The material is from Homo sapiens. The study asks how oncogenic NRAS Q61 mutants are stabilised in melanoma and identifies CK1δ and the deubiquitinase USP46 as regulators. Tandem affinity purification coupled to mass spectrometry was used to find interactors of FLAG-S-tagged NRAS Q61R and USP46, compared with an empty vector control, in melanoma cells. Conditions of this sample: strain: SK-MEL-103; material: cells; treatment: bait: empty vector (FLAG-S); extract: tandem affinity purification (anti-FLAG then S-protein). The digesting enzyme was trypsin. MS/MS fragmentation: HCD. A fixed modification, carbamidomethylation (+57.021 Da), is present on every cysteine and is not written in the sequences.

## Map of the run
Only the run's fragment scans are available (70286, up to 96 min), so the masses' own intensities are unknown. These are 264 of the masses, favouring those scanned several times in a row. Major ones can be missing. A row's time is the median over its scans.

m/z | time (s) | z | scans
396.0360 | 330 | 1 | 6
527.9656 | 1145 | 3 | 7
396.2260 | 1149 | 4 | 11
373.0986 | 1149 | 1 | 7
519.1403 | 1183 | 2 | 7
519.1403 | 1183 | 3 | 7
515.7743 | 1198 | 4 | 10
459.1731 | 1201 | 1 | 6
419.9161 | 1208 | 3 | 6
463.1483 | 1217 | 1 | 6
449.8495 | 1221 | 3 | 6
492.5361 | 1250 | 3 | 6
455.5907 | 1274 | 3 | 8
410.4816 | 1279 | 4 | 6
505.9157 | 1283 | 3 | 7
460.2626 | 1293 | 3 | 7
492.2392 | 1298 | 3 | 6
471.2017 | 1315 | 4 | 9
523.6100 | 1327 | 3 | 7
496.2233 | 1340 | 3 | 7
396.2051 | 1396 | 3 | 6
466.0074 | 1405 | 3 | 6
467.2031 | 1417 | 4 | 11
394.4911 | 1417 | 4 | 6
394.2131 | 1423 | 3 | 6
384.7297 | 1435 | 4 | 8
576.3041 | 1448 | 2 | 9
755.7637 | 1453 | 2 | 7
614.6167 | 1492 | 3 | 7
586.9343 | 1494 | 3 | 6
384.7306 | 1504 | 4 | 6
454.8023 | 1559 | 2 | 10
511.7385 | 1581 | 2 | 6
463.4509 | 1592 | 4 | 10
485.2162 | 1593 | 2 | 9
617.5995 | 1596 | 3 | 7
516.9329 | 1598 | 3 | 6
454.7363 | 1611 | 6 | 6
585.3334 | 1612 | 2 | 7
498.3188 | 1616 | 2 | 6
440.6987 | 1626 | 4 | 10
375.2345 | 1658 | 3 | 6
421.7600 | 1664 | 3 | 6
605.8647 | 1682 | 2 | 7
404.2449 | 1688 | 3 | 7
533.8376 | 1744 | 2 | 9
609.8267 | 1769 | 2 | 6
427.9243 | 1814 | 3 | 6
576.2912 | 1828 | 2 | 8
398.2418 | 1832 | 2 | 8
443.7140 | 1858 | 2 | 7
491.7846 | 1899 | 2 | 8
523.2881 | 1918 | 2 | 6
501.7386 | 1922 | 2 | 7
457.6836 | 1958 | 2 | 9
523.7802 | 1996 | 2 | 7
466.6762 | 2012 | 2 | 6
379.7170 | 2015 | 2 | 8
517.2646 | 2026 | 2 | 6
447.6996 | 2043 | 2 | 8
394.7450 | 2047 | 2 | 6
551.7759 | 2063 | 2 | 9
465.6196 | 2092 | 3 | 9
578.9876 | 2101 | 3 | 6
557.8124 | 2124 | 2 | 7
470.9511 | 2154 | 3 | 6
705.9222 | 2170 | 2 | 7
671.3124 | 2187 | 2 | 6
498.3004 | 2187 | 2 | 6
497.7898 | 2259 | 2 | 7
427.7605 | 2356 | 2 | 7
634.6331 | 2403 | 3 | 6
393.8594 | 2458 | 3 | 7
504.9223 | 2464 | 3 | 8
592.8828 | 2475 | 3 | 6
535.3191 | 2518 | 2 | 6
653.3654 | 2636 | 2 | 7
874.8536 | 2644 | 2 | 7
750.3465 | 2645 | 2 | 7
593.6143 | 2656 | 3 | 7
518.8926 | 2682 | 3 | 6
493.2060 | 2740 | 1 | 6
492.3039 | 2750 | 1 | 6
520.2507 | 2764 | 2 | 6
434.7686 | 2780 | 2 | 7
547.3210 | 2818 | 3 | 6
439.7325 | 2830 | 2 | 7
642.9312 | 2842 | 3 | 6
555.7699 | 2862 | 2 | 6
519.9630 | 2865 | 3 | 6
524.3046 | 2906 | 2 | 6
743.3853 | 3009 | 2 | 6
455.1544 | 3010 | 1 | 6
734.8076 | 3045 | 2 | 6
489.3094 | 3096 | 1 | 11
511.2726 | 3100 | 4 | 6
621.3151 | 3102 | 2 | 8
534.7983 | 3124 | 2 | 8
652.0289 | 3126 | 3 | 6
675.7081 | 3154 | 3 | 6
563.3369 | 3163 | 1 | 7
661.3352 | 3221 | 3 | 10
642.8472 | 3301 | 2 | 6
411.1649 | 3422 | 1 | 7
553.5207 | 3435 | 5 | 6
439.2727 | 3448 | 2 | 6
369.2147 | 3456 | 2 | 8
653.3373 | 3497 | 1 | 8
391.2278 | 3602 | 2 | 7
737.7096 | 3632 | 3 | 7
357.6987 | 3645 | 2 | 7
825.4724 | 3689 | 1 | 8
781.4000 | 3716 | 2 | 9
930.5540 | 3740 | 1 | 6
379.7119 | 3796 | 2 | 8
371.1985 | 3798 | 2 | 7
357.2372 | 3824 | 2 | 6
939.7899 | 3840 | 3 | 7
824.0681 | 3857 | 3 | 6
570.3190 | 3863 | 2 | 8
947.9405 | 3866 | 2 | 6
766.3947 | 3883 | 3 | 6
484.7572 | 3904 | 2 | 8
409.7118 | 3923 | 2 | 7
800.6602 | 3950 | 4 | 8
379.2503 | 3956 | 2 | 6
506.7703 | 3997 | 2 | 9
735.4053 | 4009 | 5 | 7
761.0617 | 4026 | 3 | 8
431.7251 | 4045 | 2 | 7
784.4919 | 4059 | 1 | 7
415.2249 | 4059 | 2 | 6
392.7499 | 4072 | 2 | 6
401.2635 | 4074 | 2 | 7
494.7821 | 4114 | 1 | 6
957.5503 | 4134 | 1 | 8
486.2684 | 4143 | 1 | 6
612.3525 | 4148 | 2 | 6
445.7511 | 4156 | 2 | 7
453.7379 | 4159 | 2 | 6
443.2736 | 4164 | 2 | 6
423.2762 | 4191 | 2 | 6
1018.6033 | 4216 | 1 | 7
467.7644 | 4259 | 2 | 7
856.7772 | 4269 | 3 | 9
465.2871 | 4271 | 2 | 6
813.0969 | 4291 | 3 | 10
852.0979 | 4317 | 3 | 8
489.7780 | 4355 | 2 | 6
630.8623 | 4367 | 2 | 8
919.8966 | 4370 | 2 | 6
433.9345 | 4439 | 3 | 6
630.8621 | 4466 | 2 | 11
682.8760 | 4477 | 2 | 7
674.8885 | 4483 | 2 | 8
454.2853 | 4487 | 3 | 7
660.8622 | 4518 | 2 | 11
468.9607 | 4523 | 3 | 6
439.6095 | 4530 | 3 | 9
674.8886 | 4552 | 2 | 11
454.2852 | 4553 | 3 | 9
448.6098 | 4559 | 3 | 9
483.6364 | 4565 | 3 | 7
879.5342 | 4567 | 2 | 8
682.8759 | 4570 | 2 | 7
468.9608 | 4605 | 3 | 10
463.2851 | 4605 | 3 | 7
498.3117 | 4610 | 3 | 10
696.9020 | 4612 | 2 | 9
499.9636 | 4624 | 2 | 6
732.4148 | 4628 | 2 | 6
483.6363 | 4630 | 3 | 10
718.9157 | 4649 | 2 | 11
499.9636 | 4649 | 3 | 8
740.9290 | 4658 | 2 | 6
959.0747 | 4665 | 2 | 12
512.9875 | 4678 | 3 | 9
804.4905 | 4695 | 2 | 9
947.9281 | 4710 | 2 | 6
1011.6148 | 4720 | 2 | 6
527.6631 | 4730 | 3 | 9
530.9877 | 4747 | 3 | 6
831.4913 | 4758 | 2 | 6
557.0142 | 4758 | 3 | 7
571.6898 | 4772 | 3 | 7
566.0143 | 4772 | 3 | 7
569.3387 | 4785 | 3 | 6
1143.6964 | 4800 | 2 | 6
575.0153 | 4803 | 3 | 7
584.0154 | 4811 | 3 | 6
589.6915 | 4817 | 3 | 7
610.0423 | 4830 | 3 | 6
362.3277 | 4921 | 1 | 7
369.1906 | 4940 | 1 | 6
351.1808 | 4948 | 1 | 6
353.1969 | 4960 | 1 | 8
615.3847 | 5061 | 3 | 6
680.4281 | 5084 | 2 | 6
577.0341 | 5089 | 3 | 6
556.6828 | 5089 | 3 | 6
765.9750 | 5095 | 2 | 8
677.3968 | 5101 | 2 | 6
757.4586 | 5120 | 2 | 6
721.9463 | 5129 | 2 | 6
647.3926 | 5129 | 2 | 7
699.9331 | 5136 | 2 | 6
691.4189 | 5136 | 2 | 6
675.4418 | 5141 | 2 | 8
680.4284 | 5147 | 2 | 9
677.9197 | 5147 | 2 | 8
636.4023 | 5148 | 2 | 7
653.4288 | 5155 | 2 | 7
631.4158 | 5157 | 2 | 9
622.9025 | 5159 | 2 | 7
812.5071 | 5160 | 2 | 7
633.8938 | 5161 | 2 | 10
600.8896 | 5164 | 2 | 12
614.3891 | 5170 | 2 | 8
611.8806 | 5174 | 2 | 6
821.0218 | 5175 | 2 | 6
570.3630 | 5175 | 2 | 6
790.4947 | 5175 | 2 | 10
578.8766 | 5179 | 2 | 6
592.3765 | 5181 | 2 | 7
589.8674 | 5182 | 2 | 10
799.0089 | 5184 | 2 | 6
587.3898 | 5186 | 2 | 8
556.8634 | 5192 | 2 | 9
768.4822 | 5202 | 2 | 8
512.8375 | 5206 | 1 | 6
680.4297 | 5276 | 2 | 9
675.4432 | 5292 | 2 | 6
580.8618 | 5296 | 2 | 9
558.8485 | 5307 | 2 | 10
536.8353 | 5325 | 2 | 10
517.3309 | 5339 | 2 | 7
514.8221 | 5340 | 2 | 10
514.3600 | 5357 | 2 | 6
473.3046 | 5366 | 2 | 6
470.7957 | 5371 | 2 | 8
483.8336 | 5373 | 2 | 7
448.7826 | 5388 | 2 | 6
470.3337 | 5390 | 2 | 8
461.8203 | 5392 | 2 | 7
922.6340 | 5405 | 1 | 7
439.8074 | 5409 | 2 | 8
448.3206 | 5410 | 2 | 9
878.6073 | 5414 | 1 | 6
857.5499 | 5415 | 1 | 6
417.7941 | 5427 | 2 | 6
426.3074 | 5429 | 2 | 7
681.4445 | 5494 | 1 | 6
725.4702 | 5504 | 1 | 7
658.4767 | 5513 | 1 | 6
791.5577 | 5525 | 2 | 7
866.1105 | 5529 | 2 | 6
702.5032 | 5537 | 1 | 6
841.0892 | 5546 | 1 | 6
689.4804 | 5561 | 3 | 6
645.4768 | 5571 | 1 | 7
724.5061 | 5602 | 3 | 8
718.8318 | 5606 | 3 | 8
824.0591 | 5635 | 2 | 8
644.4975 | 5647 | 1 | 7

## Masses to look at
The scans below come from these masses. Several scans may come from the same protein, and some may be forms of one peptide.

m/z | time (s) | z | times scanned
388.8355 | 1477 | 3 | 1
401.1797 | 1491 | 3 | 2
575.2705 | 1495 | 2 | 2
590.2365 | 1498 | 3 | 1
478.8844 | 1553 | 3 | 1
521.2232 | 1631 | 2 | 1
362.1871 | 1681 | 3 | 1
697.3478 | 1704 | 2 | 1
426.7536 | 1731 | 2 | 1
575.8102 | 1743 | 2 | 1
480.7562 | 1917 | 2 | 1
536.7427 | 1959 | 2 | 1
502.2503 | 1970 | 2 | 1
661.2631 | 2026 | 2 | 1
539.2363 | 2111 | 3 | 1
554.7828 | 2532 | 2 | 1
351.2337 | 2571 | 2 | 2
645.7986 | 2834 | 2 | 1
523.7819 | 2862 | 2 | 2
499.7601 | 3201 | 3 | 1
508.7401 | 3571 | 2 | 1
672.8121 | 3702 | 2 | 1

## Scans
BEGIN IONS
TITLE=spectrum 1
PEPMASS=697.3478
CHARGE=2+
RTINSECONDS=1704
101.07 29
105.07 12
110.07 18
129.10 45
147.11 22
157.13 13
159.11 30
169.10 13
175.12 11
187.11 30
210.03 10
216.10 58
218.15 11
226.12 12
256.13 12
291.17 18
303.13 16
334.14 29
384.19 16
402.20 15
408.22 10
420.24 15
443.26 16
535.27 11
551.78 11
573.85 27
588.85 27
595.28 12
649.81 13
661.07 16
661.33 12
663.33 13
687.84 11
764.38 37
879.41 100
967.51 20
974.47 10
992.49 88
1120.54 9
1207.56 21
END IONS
Explained peaks: {"147.11": "y1", "420.24": "y4", "535.27": "y5", "663.33": "y6", "764.38": "y7", "879.41": "y8", "992.49": "y9", "1120.54": "y10", "1207.56": "y11", "187.11": "b2", "402.20": "b4", "129.10": "y1-H2O", "974.47": "y9-H2O", "551.78": "y10-H2O(2+)", "595.28": "y11-H2O(2+)", "169.10": "b2-H2O", "256.13": "b3-H2O", "384.19": "b4-H2O", "159.11": "a2", "216.10": "SQ internal", "303.13": "SSQ internal", "101.07": "imm Q"}
Best match: VSSQIDTQDSSVK
P(correct): 0.99
Other contenders: none
From: Zinc finger protein 239 (ZNF239, Q16600)

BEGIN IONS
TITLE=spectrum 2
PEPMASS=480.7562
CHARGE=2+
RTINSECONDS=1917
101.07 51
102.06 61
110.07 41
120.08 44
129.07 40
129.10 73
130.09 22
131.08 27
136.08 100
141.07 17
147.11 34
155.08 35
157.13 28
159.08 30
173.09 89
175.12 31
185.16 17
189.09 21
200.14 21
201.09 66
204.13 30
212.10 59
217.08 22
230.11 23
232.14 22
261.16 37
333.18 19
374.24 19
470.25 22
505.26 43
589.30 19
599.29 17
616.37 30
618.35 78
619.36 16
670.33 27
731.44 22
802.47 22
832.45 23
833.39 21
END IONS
Explained peaks: {"147.11": "y1", "261.16": "y2", "374.24": "y3", "616.37": "y5", "832.45": "y7", "129.07": "b2", "129.10": "y1-H2O", "130.09": "y1-NH3", "101.07": "a2", "102.06": "imm E"}
Best match: GASEELLNK
P(correct): 0.99
Other contenders: none
From: Unconventional myosin-Ib (MYO1B, O43795)

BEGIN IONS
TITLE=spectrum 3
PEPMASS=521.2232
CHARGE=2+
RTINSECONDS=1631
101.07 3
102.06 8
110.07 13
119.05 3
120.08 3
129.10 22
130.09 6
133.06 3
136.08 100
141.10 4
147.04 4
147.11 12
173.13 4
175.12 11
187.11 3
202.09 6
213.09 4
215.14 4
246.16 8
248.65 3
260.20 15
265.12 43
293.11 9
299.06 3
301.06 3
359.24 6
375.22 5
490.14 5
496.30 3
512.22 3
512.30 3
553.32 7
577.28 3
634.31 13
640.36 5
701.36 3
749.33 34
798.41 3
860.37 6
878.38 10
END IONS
Explained peaks: {"147.11": "y1", "260.20": "y2", "375.22": "y3", "577.28": "y5", "634.31": "y6", "749.33": "y7", "878.38": "y8", "293.11": "b2", "129.10": "y1-H2O", "130.09": "y1-NH3", "860.37": "y8-H2O", "265.12": "a2", "102.06": "imm E", "136.08": "imm Y"}
Best match: YEDGSDDLK
P(correct): 0.99
Other contenders: none
From: Drebrin (DBN1, Q16643)

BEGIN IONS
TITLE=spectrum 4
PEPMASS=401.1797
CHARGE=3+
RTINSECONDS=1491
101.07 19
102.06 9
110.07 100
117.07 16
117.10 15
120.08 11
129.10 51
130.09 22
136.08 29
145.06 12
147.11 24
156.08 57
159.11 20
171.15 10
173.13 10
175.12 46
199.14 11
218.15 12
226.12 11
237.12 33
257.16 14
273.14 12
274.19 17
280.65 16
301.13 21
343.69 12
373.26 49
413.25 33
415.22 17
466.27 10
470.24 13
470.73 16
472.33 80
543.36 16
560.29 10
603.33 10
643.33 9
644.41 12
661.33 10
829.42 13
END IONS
Explained peaks: {"156.08": "y1", "237.12": "a2", "110.07": "imm H", "136.08": "imm Y"}
Best match: TYHYHCALH
P(correct): 0.25
Other contenders: LAHEDAECEK (confidence 0.20)
The fragments do not clearly separate these candidates.
From: PHD finger protein 6 (PHF6, Q8IWS0), if the peptide is right

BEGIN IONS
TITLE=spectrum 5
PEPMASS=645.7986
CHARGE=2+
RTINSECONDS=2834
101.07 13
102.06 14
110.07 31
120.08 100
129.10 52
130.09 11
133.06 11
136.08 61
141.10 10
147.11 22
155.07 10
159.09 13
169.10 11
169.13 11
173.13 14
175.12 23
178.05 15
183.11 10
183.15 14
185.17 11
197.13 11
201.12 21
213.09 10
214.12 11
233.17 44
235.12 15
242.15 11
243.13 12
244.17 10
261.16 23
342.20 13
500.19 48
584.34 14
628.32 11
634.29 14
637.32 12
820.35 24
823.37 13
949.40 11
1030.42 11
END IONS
Explained peaks: {"500.19": "y4", "1030.42": "y9", "261.16": "b2", "233.17": "a2", "110.07": "imm H", "120.08": "imm F"}
Best match: FLNDTSLPHSC
P(correct): 0.35
Other contenders: none
From: Unconventional myosin-Ib (MYO1B, O43795), if the peptide is right

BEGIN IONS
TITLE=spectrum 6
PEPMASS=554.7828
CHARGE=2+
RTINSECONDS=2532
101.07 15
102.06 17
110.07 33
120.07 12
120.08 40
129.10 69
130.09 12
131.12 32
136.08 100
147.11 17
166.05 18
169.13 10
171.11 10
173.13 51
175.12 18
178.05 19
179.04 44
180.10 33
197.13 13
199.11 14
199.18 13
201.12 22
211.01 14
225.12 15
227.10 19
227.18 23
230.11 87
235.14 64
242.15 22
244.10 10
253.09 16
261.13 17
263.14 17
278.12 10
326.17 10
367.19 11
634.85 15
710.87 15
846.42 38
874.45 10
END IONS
Explained peaks: {"147.11": "y1", "846.42": "y8", "263.14": "b2", "129.10": "y1-H2O", "130.09": "y1-NH3", "235.14": "a2", "102.06": "imm E", "136.08": "imm Y"}
Best match: YVADIEVDGK
P(correct): 0.30
Other contenders: none
From: Transforming protein RhoA (RHOA, P61586) (or a close relative), if the peptide is right

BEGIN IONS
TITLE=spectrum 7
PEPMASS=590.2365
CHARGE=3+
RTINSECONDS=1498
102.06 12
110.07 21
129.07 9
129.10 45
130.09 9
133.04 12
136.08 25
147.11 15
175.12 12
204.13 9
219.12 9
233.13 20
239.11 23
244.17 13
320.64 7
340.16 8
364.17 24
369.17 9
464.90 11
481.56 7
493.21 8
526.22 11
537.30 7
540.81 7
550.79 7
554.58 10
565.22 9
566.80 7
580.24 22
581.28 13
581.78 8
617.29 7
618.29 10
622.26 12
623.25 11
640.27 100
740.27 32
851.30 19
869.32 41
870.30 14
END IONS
Explained peaks: {"147.11": "y1", "204.13": "y2", "364.17": "y3", "493.21": "y4", "580.24": "y5", "740.27": "y6", "869.32": "y7", "565.22": "y9(2+)", "239.11": "b2", "340.16": "b3", "526.22": "b5", "640.27": "b6", "320.64": "b6(2+)", "129.10": "y1-H2O", "130.09": "y1-NH3", "851.30": "y7-H2O", "622.26": "b6-H2O", "623.25": "b6-NH3", "102.06": "imm E", "110.07": "imm H", "133.04": "imm C(cam)", "136.08": "imm Y"}
Best match: THTGENPYECSECGK
P(correct): 0.99
Other contenders: none
From: Zinc finger protein 391 (ZNF391, Q9UJN7)

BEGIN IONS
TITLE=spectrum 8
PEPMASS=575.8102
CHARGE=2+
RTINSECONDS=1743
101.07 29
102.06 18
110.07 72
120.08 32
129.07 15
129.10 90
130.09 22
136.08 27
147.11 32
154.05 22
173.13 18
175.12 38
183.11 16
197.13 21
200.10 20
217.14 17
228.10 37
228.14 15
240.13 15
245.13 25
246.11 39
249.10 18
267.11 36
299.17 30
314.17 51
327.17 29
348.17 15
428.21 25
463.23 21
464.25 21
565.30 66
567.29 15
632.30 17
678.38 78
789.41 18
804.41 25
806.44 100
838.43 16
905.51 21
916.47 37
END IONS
Explained peaks: {"175.12": "y1", "464.25": "y4", "565.30": "y5", "678.38": "y6", "806.44": "y7", "905.51": "y8", "246.11": "b3", "245.13": "y2-NH3", "789.41": "y7-NH3", "228.10": "b3-H2O", "327.17": "b4-H2O", "101.07": "imm Q"}
Best match: SGTVQLTTTSR
P(correct): 0.99
Other contenders: none
From: PHD finger protein 6 (PHF6, Q8IWS0)

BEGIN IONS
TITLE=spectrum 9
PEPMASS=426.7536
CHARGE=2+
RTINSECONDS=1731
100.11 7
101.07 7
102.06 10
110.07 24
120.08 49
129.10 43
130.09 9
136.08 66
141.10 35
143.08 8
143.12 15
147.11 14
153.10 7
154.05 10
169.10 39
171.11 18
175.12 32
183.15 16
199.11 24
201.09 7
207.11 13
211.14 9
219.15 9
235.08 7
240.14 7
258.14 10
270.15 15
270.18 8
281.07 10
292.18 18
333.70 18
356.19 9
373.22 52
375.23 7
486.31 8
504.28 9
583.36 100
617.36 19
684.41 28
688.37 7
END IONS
Explained peaks: {"175.12": "y1", "373.22": "y3", "486.31": "y4", "583.36": "y5", "292.18": "y5(2+)", "684.41": "y6", "169.10": "b2", "270.15": "b3", "356.19": "y3-NH3", "333.70": "y6-H2O(2+)", "141.10": "a2", "171.11": "PT-CO internal", "183.15": "PI-CO internal", "199.11": "PT internal", "211.14": "PI internal"}
Best match: APTPIPTR
P(correct): 0.99
Other contenders: none
From: Drebrin (DBN1, Q16643)

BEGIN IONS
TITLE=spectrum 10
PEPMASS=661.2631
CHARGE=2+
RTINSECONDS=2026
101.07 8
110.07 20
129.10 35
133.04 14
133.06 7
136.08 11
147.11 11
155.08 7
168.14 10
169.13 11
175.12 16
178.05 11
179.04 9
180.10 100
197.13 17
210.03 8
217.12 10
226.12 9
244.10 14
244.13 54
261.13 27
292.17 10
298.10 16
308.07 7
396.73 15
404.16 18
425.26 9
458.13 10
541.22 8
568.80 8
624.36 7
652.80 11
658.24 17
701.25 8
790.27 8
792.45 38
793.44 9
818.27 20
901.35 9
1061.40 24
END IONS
Explained peaks: {"244.13": "y3", "404.16": "y4", "541.22": "y5", "701.25": "y6", "1061.40": "y9", "261.13": "b2", "226.12": "y3-H2O", "197.13": "b2-CH4SO", "458.13": "CHC internal", "110.07": "imm H", "133.04": "imm C(cam)"}
Best match: LM[Oxidation]CSLCHCPGA
P(correct): 0.99
Other contenders: none
From: PHD finger protein 6 (PHF6, Q8IWS0)

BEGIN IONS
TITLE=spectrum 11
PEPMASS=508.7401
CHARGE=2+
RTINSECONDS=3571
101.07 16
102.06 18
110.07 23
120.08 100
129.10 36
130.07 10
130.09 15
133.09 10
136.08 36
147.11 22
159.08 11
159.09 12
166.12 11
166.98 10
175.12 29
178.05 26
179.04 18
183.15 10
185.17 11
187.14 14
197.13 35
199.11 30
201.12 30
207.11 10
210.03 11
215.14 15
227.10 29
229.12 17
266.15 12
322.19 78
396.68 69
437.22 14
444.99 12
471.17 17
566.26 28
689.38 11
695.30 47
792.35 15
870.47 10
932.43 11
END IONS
Explained peaks: {"175.12": "y1", "322.19": "y2", "437.22": "y3", "566.26": "y4", "792.35": "y6", "396.68": "y6(2+)", "207.11": "b2-H2O", "197.13": "a2", "199.11": "PE-CO internal", "227.10": "PE internal", "471.17": "PEED internal", "101.07": "imm Q", "102.06": "imm E", "120.08": "imm F"}
Best match: [Gln->pyro-Glu]-QLPEEDFR
P(correct): 0.99
Other contenders: none
From: RNA-binding protein 12B (RBM12B, Q8IXT5)

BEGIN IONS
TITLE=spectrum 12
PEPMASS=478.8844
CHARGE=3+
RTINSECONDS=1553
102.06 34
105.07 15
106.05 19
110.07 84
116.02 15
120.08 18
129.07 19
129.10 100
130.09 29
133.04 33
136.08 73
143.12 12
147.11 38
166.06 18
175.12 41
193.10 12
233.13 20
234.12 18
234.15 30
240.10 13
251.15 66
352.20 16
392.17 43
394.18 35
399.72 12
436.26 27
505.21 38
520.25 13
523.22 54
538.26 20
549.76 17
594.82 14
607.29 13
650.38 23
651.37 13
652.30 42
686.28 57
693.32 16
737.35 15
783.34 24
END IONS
Explained peaks: {"147.11": "y1", "234.15": "y2", "394.18": "y3", "523.22": "y4", "686.28": "y5", "783.34": "y6", "392.17": "y6(2+)", "251.15": "b2", "352.20": "b3", "538.26": "b5", "652.30": "b6", "129.10": "y1-H2O", "130.09": "y1-NH3", "505.21": "y4-H2O", "520.25": "b5-H2O", "102.06": "imm E", "110.07": "imm H", "133.04": "imm C(cam)", "136.08": "imm Y"}
Best match: IHTGENPYECSK
P(correct): 0.99
Other contenders: none
From: Zinc finger protein 391 (ZNF391, Q9UJN7)

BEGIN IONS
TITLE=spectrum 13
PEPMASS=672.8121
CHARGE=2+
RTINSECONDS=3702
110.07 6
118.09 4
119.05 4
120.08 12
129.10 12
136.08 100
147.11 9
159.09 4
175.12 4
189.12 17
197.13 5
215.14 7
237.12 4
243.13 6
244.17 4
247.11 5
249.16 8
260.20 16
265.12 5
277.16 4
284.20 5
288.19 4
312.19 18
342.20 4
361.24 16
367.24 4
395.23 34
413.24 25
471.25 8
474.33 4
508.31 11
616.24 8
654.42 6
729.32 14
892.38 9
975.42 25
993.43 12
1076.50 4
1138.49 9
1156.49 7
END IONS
Explained peaks: {"189.12": "y2", "616.24": "b5", "729.32": "b6", "892.38": "b7", "993.43": "b8", "1156.49": "b9", "975.42": "b8-H2O", "1138.49": "b9-H2O", "215.14": "EI-CO internal", "237.12": "YT-CO internal", "243.13": "EI internal", "247.11": "YT-H2O internal", "249.16": "IY-CO internal", "265.12": "YT internal", "277.16": "IY internal", "110.07": "imm H", "120.08": "imm F", "136.08": "imm Y"}
Best match: FDHSEIYTYIG
P(correct): 0.99
Other contenders: none
From: Unconventional myosin-Ib (MYO1B, O43795)

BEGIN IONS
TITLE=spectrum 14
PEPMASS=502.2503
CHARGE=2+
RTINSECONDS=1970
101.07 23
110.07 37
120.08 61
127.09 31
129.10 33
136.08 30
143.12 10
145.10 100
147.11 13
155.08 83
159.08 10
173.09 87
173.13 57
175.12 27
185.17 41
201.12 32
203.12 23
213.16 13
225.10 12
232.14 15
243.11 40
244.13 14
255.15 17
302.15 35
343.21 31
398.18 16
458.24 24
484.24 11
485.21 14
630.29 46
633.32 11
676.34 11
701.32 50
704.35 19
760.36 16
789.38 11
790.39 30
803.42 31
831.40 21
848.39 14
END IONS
Explained peaks: {"243.11": "y2", "760.36": "y7", "831.40": "y8", "173.09": "b2", "244.13": "b3", "225.10": "y2-H2O", "485.21": "y4-H2O", "155.08": "b2-H2O", "145.10": "a2", "398.18": "PYH internal", "110.07": "imm H", "136.08": "imm Y"}
Best match: TAASGIPYHS
P(correct): 0.55
Other contenders: none
From: Spectrin beta chain, non-erythrocytic 1 (SPTBN1, Q01082), if the peptide is right

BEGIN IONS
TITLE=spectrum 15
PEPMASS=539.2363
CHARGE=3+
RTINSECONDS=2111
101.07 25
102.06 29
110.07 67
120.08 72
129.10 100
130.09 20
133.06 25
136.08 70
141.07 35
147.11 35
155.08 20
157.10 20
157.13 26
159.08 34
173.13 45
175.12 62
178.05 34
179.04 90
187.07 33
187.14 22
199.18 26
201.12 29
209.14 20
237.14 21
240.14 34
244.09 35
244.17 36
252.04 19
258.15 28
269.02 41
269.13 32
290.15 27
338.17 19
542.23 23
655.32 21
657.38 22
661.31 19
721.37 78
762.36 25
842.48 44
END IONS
Explained peaks: {"175.12": "y1", "290.15": "y2", "542.23": "y4", "655.32": "y5", "187.07": "b2", "244.09": "b3", "159.08": "a2", "110.07": "imm H"}
Best match: ADGATSDDLDLHDDR
P(correct): 0.90
Other contenders: none
From: Tight junction protein 1 (TJP1, Q07157)

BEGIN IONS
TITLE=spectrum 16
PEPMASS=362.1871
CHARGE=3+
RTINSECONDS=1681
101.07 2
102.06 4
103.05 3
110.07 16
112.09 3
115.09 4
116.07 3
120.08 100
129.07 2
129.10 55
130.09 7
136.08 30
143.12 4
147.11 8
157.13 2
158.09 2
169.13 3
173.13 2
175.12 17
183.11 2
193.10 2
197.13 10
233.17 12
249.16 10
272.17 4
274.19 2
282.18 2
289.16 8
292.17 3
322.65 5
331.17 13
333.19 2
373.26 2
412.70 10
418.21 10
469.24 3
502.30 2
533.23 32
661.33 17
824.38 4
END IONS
Explained peaks: {"175.12": "y1", "289.16": "y2", "418.21": "y3", "533.23": "y4", "661.33": "y5", "331.17": "y5(2+)", "824.38": "y6", "412.70": "y6(2+)", "469.24": "y7(2+)", "158.09": "y1-NH3", "322.65": "y5-NH3(2+)", "233.17": "a2", "292.17": "YK internal", "102.06": "imm E", "112.09": "imm R-NH3", "120.08": "imm F", "136.08": "imm Y"}
Best match: FLYKDENR
P(correct): 0.99
Other contenders: none
From: RNA-binding protein 12B (RBM12B, Q8IXT5)

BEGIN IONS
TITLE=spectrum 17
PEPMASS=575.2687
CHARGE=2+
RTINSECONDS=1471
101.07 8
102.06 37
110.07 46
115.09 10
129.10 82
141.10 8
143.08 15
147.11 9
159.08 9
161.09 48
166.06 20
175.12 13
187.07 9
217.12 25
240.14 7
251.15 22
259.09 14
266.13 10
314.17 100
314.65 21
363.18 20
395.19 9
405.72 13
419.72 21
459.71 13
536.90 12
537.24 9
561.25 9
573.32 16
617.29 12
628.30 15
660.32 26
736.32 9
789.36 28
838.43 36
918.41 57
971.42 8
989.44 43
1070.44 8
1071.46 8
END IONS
Explained peaks: {"161.09": "y2", "561.25": "b5", "660.32": "b6", "789.36": "b7", "395.19": "b7(2+)", "918.41": "b8", "459.71": "b8(2+)", "989.44": "b9", "143.08": "y2-H2O", "971.42": "b9-H2O", "102.06": "imm E"}
Best match: KSESEVEEAAA
P(correct): 0.99
Other contenders: none
From: Drebrin (DBN1, Q16643)

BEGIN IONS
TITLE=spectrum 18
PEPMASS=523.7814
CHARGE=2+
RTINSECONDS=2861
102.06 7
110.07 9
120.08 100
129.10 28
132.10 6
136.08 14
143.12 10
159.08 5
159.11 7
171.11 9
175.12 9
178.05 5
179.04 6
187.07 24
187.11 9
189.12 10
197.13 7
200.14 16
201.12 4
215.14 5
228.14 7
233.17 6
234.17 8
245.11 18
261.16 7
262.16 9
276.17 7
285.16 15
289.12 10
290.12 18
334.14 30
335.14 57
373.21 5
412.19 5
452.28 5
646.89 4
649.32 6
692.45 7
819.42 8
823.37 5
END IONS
Explained peaks: {"245.11": "y2", "373.21": "y3", "649.32": "y5", "171.11": "b2", "285.16": "b3", "143.12": "a2", "102.06": "imm E", "120.08": "imm F"}
Best match: LGNIEFKPE
P(correct): 0.75
Other contenders: none
From: Unconventional myosin-Ib (MYO1B, O43795), if the peptide is right

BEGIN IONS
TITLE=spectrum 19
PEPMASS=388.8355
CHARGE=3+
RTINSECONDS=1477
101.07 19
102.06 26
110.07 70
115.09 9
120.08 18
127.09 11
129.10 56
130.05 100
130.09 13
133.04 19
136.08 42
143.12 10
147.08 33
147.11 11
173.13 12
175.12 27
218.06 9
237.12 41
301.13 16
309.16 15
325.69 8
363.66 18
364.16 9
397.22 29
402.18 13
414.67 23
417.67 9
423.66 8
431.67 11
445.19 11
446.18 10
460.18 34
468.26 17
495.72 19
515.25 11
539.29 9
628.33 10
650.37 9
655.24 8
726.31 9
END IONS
Explained peaks: {"147.08": "y1", "402.18": "b3", "431.67": "b6(2+)", "460.18": "b7(2+)", "130.05": "y1-NH3", "237.12": "a2", "218.06": "CG internal", "301.13": "YH internal", "101.07": "imm Q", "110.07": "imm H", "133.04": "imm C(cam)", "136.08": "imm Y"}
Best match: TYHYHCGVQ
P(correct): 0.95
Other contenders: none
From: PHD finger protein 6 (PHF6, Q8IWS0)

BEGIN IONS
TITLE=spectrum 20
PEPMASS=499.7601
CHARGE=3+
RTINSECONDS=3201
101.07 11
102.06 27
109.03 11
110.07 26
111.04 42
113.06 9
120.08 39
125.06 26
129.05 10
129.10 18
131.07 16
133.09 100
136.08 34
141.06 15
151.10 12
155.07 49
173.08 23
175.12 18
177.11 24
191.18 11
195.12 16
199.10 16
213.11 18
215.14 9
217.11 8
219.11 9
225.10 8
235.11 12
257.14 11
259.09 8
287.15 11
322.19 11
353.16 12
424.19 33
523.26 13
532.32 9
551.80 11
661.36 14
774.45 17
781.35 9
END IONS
Explained peaks: no assignments
Best match: unassigned

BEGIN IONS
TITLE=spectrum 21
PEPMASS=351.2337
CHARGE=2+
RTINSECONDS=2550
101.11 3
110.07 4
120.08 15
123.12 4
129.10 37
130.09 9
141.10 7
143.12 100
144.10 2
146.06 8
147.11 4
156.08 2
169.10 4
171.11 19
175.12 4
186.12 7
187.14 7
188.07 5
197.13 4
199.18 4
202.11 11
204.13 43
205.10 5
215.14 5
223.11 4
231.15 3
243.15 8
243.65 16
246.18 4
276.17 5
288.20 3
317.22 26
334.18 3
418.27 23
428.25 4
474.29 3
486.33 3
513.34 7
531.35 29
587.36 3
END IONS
Explained peaks: {"147.11": "y1", "204.13": "y2", "317.22": "y3", "418.27": "y4", "531.35": "y5", "171.11": "b2", "129.10": "y1-H2O", "130.09": "y1-NH3", "186.12": "y2-H2O", "513.34": "y5-H2O", "143.12": "a2", "187.14": "IT-CO internal", "197.13": "IT-H2O internal", "215.14": "IT internal", "101.11": "imm K"}
Best match: AVITLGK
P(correct): 0.95
Other contenders: none
From: StAR-related lipid transfer protein 9 (STARD9, Q9P2P6)

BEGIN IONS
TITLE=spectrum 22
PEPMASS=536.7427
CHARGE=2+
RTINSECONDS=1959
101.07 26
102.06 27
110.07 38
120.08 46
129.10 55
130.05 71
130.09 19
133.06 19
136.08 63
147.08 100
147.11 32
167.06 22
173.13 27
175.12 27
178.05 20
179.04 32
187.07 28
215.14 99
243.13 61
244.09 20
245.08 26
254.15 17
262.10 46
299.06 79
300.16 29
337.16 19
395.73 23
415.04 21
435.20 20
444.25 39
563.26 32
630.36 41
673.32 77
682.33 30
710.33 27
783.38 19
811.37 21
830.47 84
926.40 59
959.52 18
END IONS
Explained peaks: {"147.08": "y1", "262.10": "y2", "435.20": "b3", "563.26": "b4", "710.33": "b5", "811.37": "b6", "926.40": "b7", "130.05": "y1-NH3", "244.09": "y2-H2O", "245.08": "y2-NH3", "682.33": "a5", "783.38": "a6", "101.07": "imm Q", "120.08": "imm F", "136.08": "imm Y"}
Best match: YRDQFTDQ
P(correct): 0.99
Other contenders: none
From: Unconventional myosin-Ib (MYO1B, O43795)

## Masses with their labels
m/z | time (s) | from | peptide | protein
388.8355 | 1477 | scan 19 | TYHYHCGVQ | PHF6
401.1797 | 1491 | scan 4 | TYHYHCALH (only a guess) | PHF6, if the peptide is right
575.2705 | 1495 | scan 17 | KSESEVEEAAA | DBN1
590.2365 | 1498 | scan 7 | THTGENPYECSECGK | ZNF391
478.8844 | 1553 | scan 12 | IHTGENPYECSK | ZNF391
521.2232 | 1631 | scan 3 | YEDGSDDLK | DBN1
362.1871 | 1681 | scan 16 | FLYKDENR | RBM12B
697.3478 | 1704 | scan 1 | VSSQIDTQDSSVK | ZNF239
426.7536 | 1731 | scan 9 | APTPIPTR | DBN1
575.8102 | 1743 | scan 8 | SGTVQLTTTSR | PHF6
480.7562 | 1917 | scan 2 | GASEELLNK | MYO1B
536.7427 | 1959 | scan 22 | YRDQFTDQ | MYO1B
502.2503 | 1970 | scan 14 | TAASGIPYHS (uncertain) | SPTBN1, if the peptide is right
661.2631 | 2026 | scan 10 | LM[Oxidation]CSLCHCPGA | PHF6
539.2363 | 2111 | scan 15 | ADGATSDDLDLHDDR | TJP1
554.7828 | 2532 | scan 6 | YVADIEVDGK (only a guess) | RHOA (or a close relative), if the peptide is right
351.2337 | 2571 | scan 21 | AVITLGK | STARD9
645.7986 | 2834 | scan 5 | FLNDTSLPHSC (only a guess) | MYO1B, if the peptide is right
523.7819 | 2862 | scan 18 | LGNIEFKPE (uncertain) | MYO1B, if the peptide is right
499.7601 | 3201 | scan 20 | not assigned | -
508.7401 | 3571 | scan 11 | [Gln->pyro-Glu]-QLPEEDFR | RBM12B
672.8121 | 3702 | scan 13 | FDHSEIYTYIG | MYO1B

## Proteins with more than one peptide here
- Scans 2, 13 and 22: 3 peptides of Unconventional myosin-Ib (MYO1B, O43795). These scans cover residues 39-49, 214-222 and 926-933 of its 1136 residues. Scans 5 and 18 may belong here too.
- Scans 3, 9 and 17: 3 peptides of Drebrin (DBN1, Q16643). These scans cover residues 34-42, 271-281 and 329-336 of its 649 residues.
- Scans 7 and 12: 2 peptides of Zinc finger protein 391 (ZNF391, Q9UJN7). These scans cover residues 242-253 and 270-284 of its 358 residues.
- Scans 8, 10 and 19: 3 peptides of PHD finger protein 6 (PHF6, Q8IWS0). These scans cover residues 80-90, 247-257 and 300-308 of its 365 residues. Scan 4 may belong here too.
- Scans 11 and 16: 2 peptides of RNA-binding protein 12B (RBM12B, Q8IXT5). These scans cover residues 316-323 and 645-652 of its 1001 residues.